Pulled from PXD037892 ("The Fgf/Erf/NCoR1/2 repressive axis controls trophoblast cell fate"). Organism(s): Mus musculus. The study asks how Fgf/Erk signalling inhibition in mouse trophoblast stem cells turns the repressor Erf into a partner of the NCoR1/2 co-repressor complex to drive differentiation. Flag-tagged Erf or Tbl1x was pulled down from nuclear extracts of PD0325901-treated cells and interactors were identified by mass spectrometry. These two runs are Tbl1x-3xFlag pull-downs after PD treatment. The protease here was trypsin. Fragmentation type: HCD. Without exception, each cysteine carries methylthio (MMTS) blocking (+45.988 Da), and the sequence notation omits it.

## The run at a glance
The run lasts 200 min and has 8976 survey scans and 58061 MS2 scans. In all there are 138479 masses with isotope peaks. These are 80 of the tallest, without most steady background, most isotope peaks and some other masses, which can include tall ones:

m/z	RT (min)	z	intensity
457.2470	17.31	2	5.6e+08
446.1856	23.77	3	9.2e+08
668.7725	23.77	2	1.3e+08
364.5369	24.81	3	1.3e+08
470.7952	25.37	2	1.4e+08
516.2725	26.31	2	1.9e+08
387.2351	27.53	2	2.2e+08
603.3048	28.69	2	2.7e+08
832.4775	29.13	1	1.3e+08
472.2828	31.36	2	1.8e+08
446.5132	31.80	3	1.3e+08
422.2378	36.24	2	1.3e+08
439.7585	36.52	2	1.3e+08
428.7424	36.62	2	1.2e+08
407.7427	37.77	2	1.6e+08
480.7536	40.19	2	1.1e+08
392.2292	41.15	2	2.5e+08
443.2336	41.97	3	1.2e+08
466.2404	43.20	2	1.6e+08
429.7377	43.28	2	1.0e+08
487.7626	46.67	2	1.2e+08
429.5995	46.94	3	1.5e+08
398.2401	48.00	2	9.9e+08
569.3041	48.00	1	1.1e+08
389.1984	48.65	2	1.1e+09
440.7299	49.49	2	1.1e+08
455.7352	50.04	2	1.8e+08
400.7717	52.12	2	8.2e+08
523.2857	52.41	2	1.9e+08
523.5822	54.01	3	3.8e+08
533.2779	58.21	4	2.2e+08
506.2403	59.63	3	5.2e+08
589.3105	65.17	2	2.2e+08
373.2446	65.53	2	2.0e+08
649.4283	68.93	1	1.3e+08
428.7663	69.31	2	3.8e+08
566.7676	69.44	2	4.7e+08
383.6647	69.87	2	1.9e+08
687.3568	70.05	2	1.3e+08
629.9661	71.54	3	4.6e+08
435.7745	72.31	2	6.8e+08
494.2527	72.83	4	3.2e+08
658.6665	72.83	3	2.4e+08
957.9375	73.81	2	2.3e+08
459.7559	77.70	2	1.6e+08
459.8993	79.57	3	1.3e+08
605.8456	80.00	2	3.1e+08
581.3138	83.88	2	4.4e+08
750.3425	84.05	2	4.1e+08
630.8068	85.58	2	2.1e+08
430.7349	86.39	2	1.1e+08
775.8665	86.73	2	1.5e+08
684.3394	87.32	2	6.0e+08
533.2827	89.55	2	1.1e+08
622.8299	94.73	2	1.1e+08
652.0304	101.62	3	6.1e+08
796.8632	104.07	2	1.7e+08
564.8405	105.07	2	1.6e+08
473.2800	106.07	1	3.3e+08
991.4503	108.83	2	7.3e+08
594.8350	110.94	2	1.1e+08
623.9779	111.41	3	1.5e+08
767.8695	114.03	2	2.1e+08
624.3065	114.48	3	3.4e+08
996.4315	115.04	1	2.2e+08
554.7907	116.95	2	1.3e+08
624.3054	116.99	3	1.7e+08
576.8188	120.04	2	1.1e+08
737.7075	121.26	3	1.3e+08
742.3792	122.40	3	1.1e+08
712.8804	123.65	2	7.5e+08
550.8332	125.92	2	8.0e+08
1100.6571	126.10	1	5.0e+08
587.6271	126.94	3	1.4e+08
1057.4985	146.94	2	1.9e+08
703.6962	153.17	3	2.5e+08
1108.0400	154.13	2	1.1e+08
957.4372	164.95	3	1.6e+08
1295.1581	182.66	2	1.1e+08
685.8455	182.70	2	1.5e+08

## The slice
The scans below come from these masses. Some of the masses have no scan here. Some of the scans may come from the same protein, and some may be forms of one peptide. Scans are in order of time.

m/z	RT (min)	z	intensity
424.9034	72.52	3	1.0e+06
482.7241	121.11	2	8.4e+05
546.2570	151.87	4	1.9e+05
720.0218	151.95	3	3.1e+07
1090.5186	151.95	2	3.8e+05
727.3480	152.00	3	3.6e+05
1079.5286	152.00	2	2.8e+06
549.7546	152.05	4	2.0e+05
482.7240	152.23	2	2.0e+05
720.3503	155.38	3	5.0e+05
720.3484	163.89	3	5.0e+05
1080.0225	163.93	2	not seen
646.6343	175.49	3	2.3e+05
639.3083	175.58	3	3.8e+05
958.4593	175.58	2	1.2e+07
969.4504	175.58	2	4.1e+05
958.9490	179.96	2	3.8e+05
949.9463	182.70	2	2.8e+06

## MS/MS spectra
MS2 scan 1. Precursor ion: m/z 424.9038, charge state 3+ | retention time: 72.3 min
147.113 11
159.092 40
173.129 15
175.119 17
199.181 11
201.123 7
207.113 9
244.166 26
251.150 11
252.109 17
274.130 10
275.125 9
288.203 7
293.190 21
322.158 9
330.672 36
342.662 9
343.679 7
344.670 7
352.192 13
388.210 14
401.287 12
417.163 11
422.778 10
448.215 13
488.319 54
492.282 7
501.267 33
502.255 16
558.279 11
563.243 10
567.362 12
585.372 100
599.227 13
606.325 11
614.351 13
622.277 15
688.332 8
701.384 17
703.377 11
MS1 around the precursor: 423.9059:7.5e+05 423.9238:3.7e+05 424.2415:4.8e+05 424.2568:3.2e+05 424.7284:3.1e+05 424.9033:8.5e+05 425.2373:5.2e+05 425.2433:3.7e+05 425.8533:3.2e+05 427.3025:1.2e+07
Potential peptides:
#1 IHHNWPSLLR - 99%
From: DNA topoisomerase 2-alpha (Top2a, Q01320)
Assigned peaks: imm. W 159.09, int. SL-CO 173.13, y1 175.12, int. SL 201.12, b2 251.15, int. HN 252.11, int. HH 275.13, y2 288.20, y5++ 293.19, b5++ 344.67, b3 388.21, y3 401.29, y4 488.32, b4 502.26, y5-H2O 567.36, y5 585.37, b5 688.33

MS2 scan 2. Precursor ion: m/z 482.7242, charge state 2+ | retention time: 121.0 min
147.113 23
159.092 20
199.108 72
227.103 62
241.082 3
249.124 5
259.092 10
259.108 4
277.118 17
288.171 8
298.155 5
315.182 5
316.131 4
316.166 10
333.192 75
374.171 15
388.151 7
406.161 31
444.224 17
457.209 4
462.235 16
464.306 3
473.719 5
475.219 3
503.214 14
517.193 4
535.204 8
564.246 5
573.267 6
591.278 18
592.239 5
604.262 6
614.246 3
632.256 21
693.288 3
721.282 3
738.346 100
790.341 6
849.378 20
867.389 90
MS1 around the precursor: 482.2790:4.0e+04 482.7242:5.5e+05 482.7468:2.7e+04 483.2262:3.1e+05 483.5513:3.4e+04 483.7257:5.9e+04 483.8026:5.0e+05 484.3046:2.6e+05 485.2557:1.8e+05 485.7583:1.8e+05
Potential peptides:
#1 PEFEEWK - 99%
From: DNA topoisomerase 2-alpha (Top2a, Q01320)
Assigned peaks: y1 147.11, imm. W 159.09, a2 199.11, b2 227.10, int. EE-H2O 241.08, int. EF-CO 249.12, int. EE 259.09, int. EF-H2O 259.11, int. EF 277.12, y2-H2O 315.18, int. EW 316.13, y2-NH3 316.17, y2 333.19, b3 374.17, int. EFE-H2O 388.15, int. EFE 406.16, y3-H2O 444.22, y3 462.24, p-H2O++ 473.72, a4 475.22, b4 503.21, int. EFEE 535.20, y4-H2O 573.27, y4 591.28, int. FEEW 592.24, a5 604.26, b5-H2O 614.25, b5 632.26, y5 738.35, y6-H2O 849.38, y6 867.39

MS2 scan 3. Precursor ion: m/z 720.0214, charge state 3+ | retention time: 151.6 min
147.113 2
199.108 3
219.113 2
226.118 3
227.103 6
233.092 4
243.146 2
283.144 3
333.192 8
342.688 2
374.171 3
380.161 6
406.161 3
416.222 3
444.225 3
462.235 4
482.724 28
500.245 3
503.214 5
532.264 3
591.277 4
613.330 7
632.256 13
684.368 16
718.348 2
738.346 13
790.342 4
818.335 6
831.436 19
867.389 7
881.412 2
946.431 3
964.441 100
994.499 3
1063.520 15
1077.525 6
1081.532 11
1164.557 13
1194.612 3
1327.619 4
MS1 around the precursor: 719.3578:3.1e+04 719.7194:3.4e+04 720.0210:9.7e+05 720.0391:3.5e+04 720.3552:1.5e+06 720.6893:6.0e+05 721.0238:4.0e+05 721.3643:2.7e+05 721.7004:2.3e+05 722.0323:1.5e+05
Against scan 2, the neutral mass is about 1193.61 Da heavier. The peaks in common include scan 2's y1, y2, y3, y4, y5 and y6.
Potential peptides:
#1 NKQEIAFYSLPEFEEWK - 99%
From: DNA topoisomerase 2-alpha (Top2a, Q01320)
Assigned peaks: y1 147.11, int. PE-CO 199.11, int. AF 219.11, b2-NH3 226.12, int. PE 227.10, b2 243.15, y2 333.19, b6++ 342.69, int. PEF 374.17, int. EFE 406.16, b7++ 416.22, y3-H2O 444.23, y3 462.24, y7++ 482.72, b4 500.25, int. PEFE 503.21, b9-H2O++ 532.26, y4 591.28, b5 613.33, int. PEFEE 632.26, b6 684.37, y5 738.35, int. PEFEEW 818.34, b7 831.44, y6 867.39, y7-H2O 946.43, y7 964.44, b8 994.50, b9-H2O 1063.52, y8 1077.53, b9 1081.53, y9 1164.56, b10 1194.61, y10 1327.62

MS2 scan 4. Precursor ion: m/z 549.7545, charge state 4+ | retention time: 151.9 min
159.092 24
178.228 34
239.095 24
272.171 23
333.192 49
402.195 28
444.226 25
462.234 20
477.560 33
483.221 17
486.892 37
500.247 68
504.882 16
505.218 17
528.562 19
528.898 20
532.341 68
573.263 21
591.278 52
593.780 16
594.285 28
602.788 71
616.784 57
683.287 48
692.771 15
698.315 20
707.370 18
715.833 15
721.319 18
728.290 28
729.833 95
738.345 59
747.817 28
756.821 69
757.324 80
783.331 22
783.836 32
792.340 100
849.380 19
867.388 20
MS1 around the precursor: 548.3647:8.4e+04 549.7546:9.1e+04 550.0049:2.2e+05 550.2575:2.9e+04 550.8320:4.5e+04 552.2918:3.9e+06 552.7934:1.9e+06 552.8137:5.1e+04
Potential peptides: unassigned

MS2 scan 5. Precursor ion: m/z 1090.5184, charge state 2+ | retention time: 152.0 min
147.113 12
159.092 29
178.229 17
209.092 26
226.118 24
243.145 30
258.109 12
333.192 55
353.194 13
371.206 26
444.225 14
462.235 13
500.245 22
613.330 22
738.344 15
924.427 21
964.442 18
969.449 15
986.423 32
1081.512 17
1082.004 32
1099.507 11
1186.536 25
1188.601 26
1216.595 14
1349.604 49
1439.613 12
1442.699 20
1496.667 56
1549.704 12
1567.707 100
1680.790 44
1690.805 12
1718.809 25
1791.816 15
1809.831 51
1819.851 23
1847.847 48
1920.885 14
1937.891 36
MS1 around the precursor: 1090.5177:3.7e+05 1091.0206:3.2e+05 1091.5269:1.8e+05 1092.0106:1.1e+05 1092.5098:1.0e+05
Against scan 3, this peptide measures about 21.98 Da heavier. Recurring here: scan 3's b2, b4, b5, y1, y2, y3 and y5. Moved by the same mass: scan 3's y7 to 986.42, y8 to 1099.51, y9 to 1186.54, y10 to 1349.60.
Potential peptides:
#1 NKQEIAFYSLPEFEEWK plus a sodium ion in place of a proton (+21.982 Da), site not determined - 90%
From: DNA topoisomerase 2-alpha (Top2a, Q01320)
Assigned peaks: y1 147.11, imm. W 159.09, b2-NH3 226.12, b2 243.15, int. QE 258.11, y2 333.19, b3-H2O 353.19, b3 371.21, y3-H2O 444.23, y3 462.24, b4 500.25, b5 613.33, y5 738.34, b15++ 924.43, y15++ 969.45, y7 986.42, p-NH3++ 1082.00, y8 1099.51, y9 1186.54, y10 1349.60, b12 1442.70, y11 1496.67, y12-H2O 1549.70, y12 1567.71, y13 1680.79, a14 1690.81, b14 1718.81, y14-H2O 1791.82, y14 1809.83, a15 1819.85, b15 1847.85, y15 1937.89

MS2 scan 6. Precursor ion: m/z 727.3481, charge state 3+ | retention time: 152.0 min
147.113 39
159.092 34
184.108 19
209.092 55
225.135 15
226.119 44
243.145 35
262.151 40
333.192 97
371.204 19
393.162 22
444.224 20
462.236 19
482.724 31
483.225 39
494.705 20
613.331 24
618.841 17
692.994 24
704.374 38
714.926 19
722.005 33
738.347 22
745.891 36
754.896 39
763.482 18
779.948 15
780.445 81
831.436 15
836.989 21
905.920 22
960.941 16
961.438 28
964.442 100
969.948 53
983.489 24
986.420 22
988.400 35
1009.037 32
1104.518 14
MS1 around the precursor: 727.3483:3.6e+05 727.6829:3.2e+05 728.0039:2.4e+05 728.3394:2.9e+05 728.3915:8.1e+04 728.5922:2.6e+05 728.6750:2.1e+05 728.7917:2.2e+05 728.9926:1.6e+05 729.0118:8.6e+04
The same neutral mass as scan 5, at another charge and at about the same time. Shared peaks include scan 5's b2, b3, b5, y1, y2, y3, y5 and y7.
Potential peptides:
#1 NKQEIAFYSLPEFEEWK with a sodium ion in place of a proton (+21.982 Da); the site is not settled - 90%
From: DNA topoisomerase 2-alpha (Top2a, Q01320)
Assigned peaks: y1 147.11, imm. W 159.09, b2-H2O 225.14, b2-NH3 226.12, b2 243.15, y2 333.19, b3 371.20, y3-H2O 444.22, y3 462.24, b4-NH3 483.23, b5 613.33, y5 738.35, b7 831.44, y15-NH3++ 960.94, y15-NH3++ iso1 961.44, y7 986.42

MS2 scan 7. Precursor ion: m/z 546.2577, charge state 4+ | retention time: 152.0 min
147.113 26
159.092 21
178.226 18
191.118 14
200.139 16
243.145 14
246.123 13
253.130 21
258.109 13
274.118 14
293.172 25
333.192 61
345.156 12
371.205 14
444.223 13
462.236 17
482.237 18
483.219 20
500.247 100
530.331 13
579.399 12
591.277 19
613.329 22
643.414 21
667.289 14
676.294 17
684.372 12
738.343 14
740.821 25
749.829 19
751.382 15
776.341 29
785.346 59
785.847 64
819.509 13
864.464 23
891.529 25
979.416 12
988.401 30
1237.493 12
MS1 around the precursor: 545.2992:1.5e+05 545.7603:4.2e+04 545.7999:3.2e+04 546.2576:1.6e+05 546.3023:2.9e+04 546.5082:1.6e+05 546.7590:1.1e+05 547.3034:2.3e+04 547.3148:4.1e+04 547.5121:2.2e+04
Compared with scan 3, the neutral mass is about 23.96 Da heavier. Shared peaks include that scan's b4, b5, b6, y1, y2, y3, y4 and y5. Moved by the same mass: scan 3's y7 to 988.40.
Potential peptides:
#1 NKQEIAFYSLPEFEEWK + an aluminium ion in place of three protons (+23.958 Da) (site open) - 90%
From: DNA topoisomerase 2-alpha (Top2a, Q01320)
Assigned peaks: y1 147.11, imm. W 159.09, b2 243.15, int. QE 258.11, y2 333.19, b3 371.21, y3-H2O 444.22, y3 462.24, b4-H2O 482.24, b4-NH3 483.22, b4 500.25, y4 591.28, b5 613.33, y10-H2O++ 667.29, y10++ 676.29, b6 684.37, y5 738.34, y11-H2O++ 740.82, y11++ 749.83, y12-H2O++ 776.34, y12++ 785.35, y12++ iso1 785.85, y7 988.40

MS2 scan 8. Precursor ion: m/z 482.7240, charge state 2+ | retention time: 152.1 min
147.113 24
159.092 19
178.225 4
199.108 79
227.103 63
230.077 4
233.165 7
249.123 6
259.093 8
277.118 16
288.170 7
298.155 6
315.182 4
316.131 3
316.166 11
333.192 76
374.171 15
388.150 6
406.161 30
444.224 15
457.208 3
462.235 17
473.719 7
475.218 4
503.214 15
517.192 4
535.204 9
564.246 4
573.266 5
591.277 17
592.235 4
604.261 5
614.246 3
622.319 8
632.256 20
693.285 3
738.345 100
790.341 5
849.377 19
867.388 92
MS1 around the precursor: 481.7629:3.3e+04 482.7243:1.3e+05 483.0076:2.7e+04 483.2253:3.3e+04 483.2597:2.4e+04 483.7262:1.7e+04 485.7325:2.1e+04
The same precursor as scan 2, but 31 min later. Shared peaks include that scan's b4, b5, y1, y2, y3, y4, y5 and y6.
Potential peptides:
#1 PEFEEWK - 99%
From: DNA topoisomerase 2-alpha (Top2a, Q01320)
Assigned peaks: y1 147.11, imm. W 159.09, a2 199.11, b2 227.10, int. EF-CO 249.12, int. EE 259.09, int. EF 277.12, y2-H2O 315.18, int. EW 316.13, y2-NH3 316.17, y2 333.19, b3 374.17, int. EFE-H2O 388.15, int. EFE 406.16, y3-H2O 444.22, y3 462.24, p-H2O++ 473.72, a4 475.22, b4 503.21, int. EFEE 535.20, y4-H2O 573.27, y4 591.28, a5 604.26, b5-H2O 614.25, b5 632.26, y5 738.35, y6-H2O 849.38, y6 867.39

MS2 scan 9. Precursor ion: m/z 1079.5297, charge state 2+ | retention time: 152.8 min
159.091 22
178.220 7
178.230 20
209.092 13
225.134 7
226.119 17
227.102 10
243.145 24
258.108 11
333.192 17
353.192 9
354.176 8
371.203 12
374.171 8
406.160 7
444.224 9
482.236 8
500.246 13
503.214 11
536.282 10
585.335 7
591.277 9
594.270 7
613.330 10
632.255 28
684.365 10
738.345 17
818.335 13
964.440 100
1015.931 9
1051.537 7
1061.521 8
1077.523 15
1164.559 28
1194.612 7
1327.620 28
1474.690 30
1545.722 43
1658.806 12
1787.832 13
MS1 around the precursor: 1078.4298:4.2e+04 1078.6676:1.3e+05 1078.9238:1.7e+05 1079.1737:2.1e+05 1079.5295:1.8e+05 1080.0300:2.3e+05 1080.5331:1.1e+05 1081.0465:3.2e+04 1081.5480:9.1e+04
Same neutral mass as scan 3, in a different charge state. The peaks in common include scan 3's b10, y2, y4, y5, y7, y8, y9 and y10.
Potential peptides:
#1 NKQEIAFYSLPEFEEWK - 99%
From: DNA topoisomerase 2-alpha (Top2a, Q01320)
Assigned peaks: imm. W 159.09, int. PE-H2O 209.09, b2-H2O 225.13, b2-NH3 226.12, int. PE 227.10, b2 243.15, int. QE 258.11, y2 333.19, b3-H2O 353.19, b3-NH3 354.18, b3 371.20, int. PEF 374.17, int. EFE 406.16, y3-H2O 444.22, b4-H2O 482.24, b4 500.25, int. PEFE 503.21, a5 585.34, y4 591.28, b5 613.33, int. PEFEE 632.26, b6 684.37, y5 738.35, int. PEFEEW 818.34, y7 964.44, y8 1077.52, y9 1164.56, b10 1194.61, y10 1327.62, y11 1474.69, y12 1545.72, y13 1658.81

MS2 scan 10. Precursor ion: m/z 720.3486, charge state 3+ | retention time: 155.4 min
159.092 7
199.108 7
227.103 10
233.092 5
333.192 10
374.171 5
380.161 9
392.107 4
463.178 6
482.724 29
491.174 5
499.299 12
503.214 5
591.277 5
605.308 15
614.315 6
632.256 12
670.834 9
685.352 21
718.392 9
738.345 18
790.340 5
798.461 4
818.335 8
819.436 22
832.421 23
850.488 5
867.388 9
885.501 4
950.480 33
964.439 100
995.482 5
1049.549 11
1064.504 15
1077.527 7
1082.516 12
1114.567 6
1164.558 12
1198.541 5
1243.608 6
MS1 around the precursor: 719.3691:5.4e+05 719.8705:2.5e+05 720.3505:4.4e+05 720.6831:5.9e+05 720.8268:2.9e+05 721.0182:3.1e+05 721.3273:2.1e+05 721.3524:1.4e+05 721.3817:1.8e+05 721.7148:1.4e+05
Against scan 9, the neutral mass is about 0.98 Da heavier. Shared peaks include scan 9's y2, y4, y5, y7, y8 and y9. Shifted by that mass: scan 9's b5 to 614.32, b6 to 685.35.
Potential peptides:
#1 N[+0.9840]KQEIAFYSLPEFEEWK - 95%
#2 NKQ[+0.9840]EIAFYSLPEFEEWK - 5%
Positional isomers that this scan does not fully resolve.
From: DNA topoisomerase 2-alpha (Top2a, Q01320)
Assigned peaks for the first candidate: imm. W 159.09, b2-NH3 227.10, y2 333.19, int. PEF 374.17, y7++ 482.72, int. PEFE 503.21, y4 591.28, b5 614.32, int. PEFEE 632.26, b6 685.35, y5 738.35, int. PEFEEW 818.34, b7 832.42, y6 867.39, y7 964.44, b8 995.48, b9-H2O 1064.50, y8 1077.53, b9 1082.52, y9 1164.56

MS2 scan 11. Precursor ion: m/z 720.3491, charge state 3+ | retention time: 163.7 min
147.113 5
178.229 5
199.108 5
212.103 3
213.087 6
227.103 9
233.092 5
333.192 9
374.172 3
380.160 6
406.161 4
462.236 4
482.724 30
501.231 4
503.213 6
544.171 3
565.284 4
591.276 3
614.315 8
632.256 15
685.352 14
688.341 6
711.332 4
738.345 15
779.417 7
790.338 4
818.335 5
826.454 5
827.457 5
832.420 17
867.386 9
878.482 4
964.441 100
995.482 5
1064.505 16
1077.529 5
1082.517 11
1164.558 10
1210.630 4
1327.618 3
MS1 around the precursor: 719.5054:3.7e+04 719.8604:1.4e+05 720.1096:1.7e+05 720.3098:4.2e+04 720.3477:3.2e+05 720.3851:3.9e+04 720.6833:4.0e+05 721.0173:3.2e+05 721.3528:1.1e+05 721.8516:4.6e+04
The same precursor as scan 10, but 8 min later. Recurring here: that scan's y2, y4, y5, y6, y7, y7++, y8 and y9.
Potential peptides:
#1 N[+0.9840]KQEIAFYSLPEFEEWK - 95%
#2 NKQ[+0.9840]EIAFYSLPEFEEWK - 5%
Positional isomers that this scan does not fully resolve.
From: DNA topoisomerase 2-alpha (Top2a, Q01320)
Assigned peaks for the first candidate: y1 147.11, b2-NH3 227.10, y2 333.19, int. PEF 374.17, int. EFE 406.16, y3 462.24, y7++ 482.72, b4 501.23, int. PEFE 503.21, y4 591.28, b5 614.32, int. PEFEE 632.26, b6 685.35, y5 738.35, int. PEFEEW 818.34, b7 832.42, y6 867.39, y7 964.44, b8 995.48, b9-H2O 1064.51, y8 1077.53, b9 1082.52, y9 1164.56, y10 1327.62

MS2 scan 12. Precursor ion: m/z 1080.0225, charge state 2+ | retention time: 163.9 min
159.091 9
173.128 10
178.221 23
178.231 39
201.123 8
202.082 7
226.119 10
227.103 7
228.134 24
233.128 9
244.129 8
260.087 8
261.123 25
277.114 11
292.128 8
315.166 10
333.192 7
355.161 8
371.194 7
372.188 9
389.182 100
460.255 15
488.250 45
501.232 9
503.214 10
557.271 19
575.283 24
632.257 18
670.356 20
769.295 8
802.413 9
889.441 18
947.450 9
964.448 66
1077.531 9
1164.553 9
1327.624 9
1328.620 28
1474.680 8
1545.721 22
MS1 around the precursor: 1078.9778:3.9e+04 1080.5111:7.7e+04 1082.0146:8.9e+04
Same neutral mass as scan 11, in a different charge state and at about the same time. The peaks in common include scan 11's b4, y2, y7, y8, y9 and y10.
Potential peptides:
#1 N[+0.9840]KQEIAFYSLPEFEEWK - 85%
#2 anything else - 15%
From: DNA topoisomerase 2-alpha (Top2a, Q01320)
Assigned peaks: imm. W 159.09, b2-H2O 226.12, b2-NH3 227.10, b2 244.13, y2 333.19, b3-NH3 355.16, int. QEI 371.19, b3 372.19, b4 501.23, int. PEFE 503.21, int. PEFEE 632.26, y7 964.45, y8 1077.53, y9 1164.55, y10 1327.62, y11 1474.68, y12 1545.72

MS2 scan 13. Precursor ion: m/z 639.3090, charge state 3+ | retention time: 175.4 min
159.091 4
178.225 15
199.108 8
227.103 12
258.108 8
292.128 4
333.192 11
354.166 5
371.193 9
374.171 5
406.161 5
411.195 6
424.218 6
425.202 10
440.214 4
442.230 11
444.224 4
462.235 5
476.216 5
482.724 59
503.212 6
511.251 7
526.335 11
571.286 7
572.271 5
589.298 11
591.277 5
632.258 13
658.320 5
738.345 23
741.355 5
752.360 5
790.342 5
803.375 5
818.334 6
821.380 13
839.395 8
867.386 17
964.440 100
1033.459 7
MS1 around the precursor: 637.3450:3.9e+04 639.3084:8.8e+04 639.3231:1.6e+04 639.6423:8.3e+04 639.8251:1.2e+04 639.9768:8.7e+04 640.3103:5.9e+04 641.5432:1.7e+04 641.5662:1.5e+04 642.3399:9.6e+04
Compared with scan 3, this peptide measures about 242.14 Da lighter. The peaks in common include that scan's y2, y3, y4, y5, y6, y7 and y7++. Shifted by that mass: scan 3's b4 to 258.11 (b2 here), b5 to 371.19 (b3 here), b6 to 442.23 (b4 here), b7 to 589.30 (b5 here), b8 to 752.36 (b6 here).
Potential peptides:
#1 QEIAFYSLPEFEEWK - 99%
From: DNA topoisomerase 2-alpha (Top2a, Q01320)
Assigned peaks: imm. W 159.09, int. PE-CO 199.11, int. PE 227.10, b2 258.11, y2 333.19, b3-NH3 354.17, b3 371.19, int. PEF 374.17, int. EFE 406.16, b4-H2O 424.22, b4-NH3 425.20, b4 442.23, y3-H2O 444.22, y3 462.24, y7++ 482.72, int. PEFE 503.21, int. FYSL 511.25, b5-H2O 571.29, b5-NH3 572.27, b5 589.30, y4 591.28, int. PEFEE 632.26, y5 738.35, b6 752.36, int. PEFEEW 818.33, b7-H2O 821.38, b7 839.40, y6 867.39, y7 964.44

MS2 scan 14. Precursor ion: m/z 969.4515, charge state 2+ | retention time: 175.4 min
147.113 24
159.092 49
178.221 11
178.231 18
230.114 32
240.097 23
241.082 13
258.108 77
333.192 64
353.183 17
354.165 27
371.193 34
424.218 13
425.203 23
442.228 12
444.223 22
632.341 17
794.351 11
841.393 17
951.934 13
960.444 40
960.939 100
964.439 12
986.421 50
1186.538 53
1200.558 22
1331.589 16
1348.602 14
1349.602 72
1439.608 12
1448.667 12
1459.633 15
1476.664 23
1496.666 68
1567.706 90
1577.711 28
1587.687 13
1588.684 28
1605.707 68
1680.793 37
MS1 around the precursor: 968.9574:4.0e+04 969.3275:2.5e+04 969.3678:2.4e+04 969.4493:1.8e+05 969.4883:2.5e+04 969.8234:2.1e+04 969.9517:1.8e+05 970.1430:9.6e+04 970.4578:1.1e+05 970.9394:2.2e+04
Against scan 13, this peptide measures about 21.98 Da heavier. Shared peaks include that scan's b2, b3, b4 and y2. Moved by the same mass: scan 13's y7 to 986.42.
Potential peptides:
#1 QEIAFYSLPEFEEWK plus a sodium ion in place of a proton (+21.982 Da), site not determined - 90%
From: DNA topoisomerase 2-alpha (Top2a, Q01320)
Assigned peaks: y1 147.11, imm. W 159.09, a2 230.11, b2-H2O 240.10, b2-NH3 241.08, b2 258.11, y2 333.19, b3-H2O 353.18, b3-NH3 354.17, b3 371.19, b4-H2O 424.22, b4-NH3 425.20, b4 442.23, y3-H2O 444.22, p-H2O++ 960.44, p-NH3++ 960.94, y7 986.42, y9 1186.54, b10 1200.56, y10-H2O 1331.59, y10 1349.60, a12 1448.67, b12-NH3 1459.63, b12 1476.66, y11 1496.67, y12 1567.71, a13 1577.71, b13-H2O 1587.69, b13-NH3 1588.68, b13 1605.71, y13 1680.79

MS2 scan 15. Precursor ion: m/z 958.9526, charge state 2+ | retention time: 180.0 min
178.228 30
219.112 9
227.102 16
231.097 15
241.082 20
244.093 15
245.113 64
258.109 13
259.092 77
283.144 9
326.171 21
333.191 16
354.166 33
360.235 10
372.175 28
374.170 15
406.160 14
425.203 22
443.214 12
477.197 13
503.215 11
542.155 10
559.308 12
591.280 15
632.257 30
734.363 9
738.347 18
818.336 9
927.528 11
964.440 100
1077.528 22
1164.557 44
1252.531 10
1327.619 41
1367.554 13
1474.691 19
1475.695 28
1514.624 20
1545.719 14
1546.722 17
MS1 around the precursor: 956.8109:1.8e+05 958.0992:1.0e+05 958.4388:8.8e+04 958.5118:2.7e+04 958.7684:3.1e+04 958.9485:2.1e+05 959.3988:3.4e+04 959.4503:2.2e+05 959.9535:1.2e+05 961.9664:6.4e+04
Relative to scan 13, this peptide measures about 0.99 Da heavier. The peaks in common include scan 13's y2, y4, y5 and y7. Shifted by that mass: scan 13's b2 to 259.09, b3 to 372.18, b4 to 443.21.
Potential peptides:
#1 Q[+0.9840]EIAFYSLPEFEEWK - 99%
From: DNA topoisomerase 2-alpha (Top2a, Q01320)
Assigned peaks: int. AF 219.11, int. PE 227.10, a2 231.10, b2-H2O 241.08, b2 259.09, y2 333.19, b3-H2O 354.17, b3 372.18, int. PEF 374.17, int. EFE 406.16, b4-H2O 425.20, b4 443.21, int. PEFE 503.22, y4 591.28, int. PEFEE 632.26, y5 738.35, int. PEFEEW 818.34, y7 964.44, y8 1077.53, y9 1164.56, y10 1327.62, y11 1474.69, y11 iso1 1475.70, y12 1545.72, y12 iso1 1546.72

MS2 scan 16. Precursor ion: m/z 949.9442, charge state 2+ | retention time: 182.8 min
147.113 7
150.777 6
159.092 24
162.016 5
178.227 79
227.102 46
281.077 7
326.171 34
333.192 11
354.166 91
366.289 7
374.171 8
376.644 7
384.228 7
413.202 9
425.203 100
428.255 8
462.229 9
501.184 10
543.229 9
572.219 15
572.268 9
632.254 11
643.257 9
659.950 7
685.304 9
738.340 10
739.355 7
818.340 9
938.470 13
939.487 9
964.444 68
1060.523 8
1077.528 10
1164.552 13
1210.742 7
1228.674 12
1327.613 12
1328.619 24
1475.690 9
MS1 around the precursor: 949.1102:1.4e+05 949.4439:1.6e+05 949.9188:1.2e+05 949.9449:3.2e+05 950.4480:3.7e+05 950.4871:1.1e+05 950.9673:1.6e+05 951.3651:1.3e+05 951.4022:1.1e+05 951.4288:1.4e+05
Against scan 13, the neutral mass is about 17.03 Da lighter. Recurring here: that scan's y2, y3, y5 and y7. Moved by the same mass: that scan's b3 to 354.17, b4 to 425.20, b5 to 572.27.
Potential peptides:
#1 [-17.0265]-QEIAFYSLPEFEEWK - 99%
From: DNA topoisomerase 2-alpha (Top2a, Q01320)
Assigned peaks: y1 147.11, imm. W 159.09, int. PE 227.10, a3 326.17, y2 333.19, b3 354.17, int. PEF 374.17, b4 425.20, y3 462.23, b5 572.27, int. PEFEE 632.25, y5 738.34, int. PEFEEW 818.34, y7 964.44, y8 1077.53, y9 1164.55, y10 1327.61

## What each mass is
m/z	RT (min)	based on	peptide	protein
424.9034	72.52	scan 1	IHHNWPSLLR	Top2a
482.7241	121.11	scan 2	PEFEEWK	Top2a
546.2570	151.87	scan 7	NKQEIAFYSLPEFEEWK and an aluminium ion in place of three protons (+23.958 Da), position not fixed by the fragments	Top2a
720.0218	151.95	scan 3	NKQEIAFYSLPEFEEWK	Top2a
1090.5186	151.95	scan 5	NKQEIAFYSLPEFEEWK with a sodium ion in place of a proton (+21.982 Da); the site is not settled	Top2a
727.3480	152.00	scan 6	NKQEIAFYSLPEFEEWK, carrying a sodium ion in place of a proton (+21.982 Da) at an undetermined site	Top2a
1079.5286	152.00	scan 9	NKQEIAFYSLPEFEEWK	Top2a
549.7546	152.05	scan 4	unknown	-
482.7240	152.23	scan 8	PEFEEWK	Top2a
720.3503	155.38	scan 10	N[+0.9840]KQEIAFYSLPEFEEWK (site uncertain)	Top2a
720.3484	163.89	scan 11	N[+0.9840]KQEIAFYSLPEFEEWK (site uncertain)	Top2a
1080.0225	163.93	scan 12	N[+0.9840]KQEIAFYSLPEFEEWK	Top2a
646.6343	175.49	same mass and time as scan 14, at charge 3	QEIAFYSLPEFEEWK + a sodium ion in place of a proton (+21.982 Da) (site open)	Top2a
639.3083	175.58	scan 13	QEIAFYSLPEFEEWK	Top2a
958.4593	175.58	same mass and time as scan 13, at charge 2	QEIAFYSLPEFEEWK	Top2a
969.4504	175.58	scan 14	QEIAFYSLPEFEEWK and a sodium ion in place of a proton (+21.982 Da), position not fixed by the fragments	Top2a
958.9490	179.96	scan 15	Q[+0.9840]EIAFYSLPEFEEWK	Top2a
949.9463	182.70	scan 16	[-17.0265]-QEIAFYSLPEFEEWK	Top2a

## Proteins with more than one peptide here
- Scans 1, 2, 3, 5, 6, 7, 8, 9, 10, 11, 12, 13, 14, 15 and 16: 4 peptides of DNA topoisomerase 2-alpha (Top2a, Q01320). These scans cover residues 556-565 and 582-598 of its 1528 residues.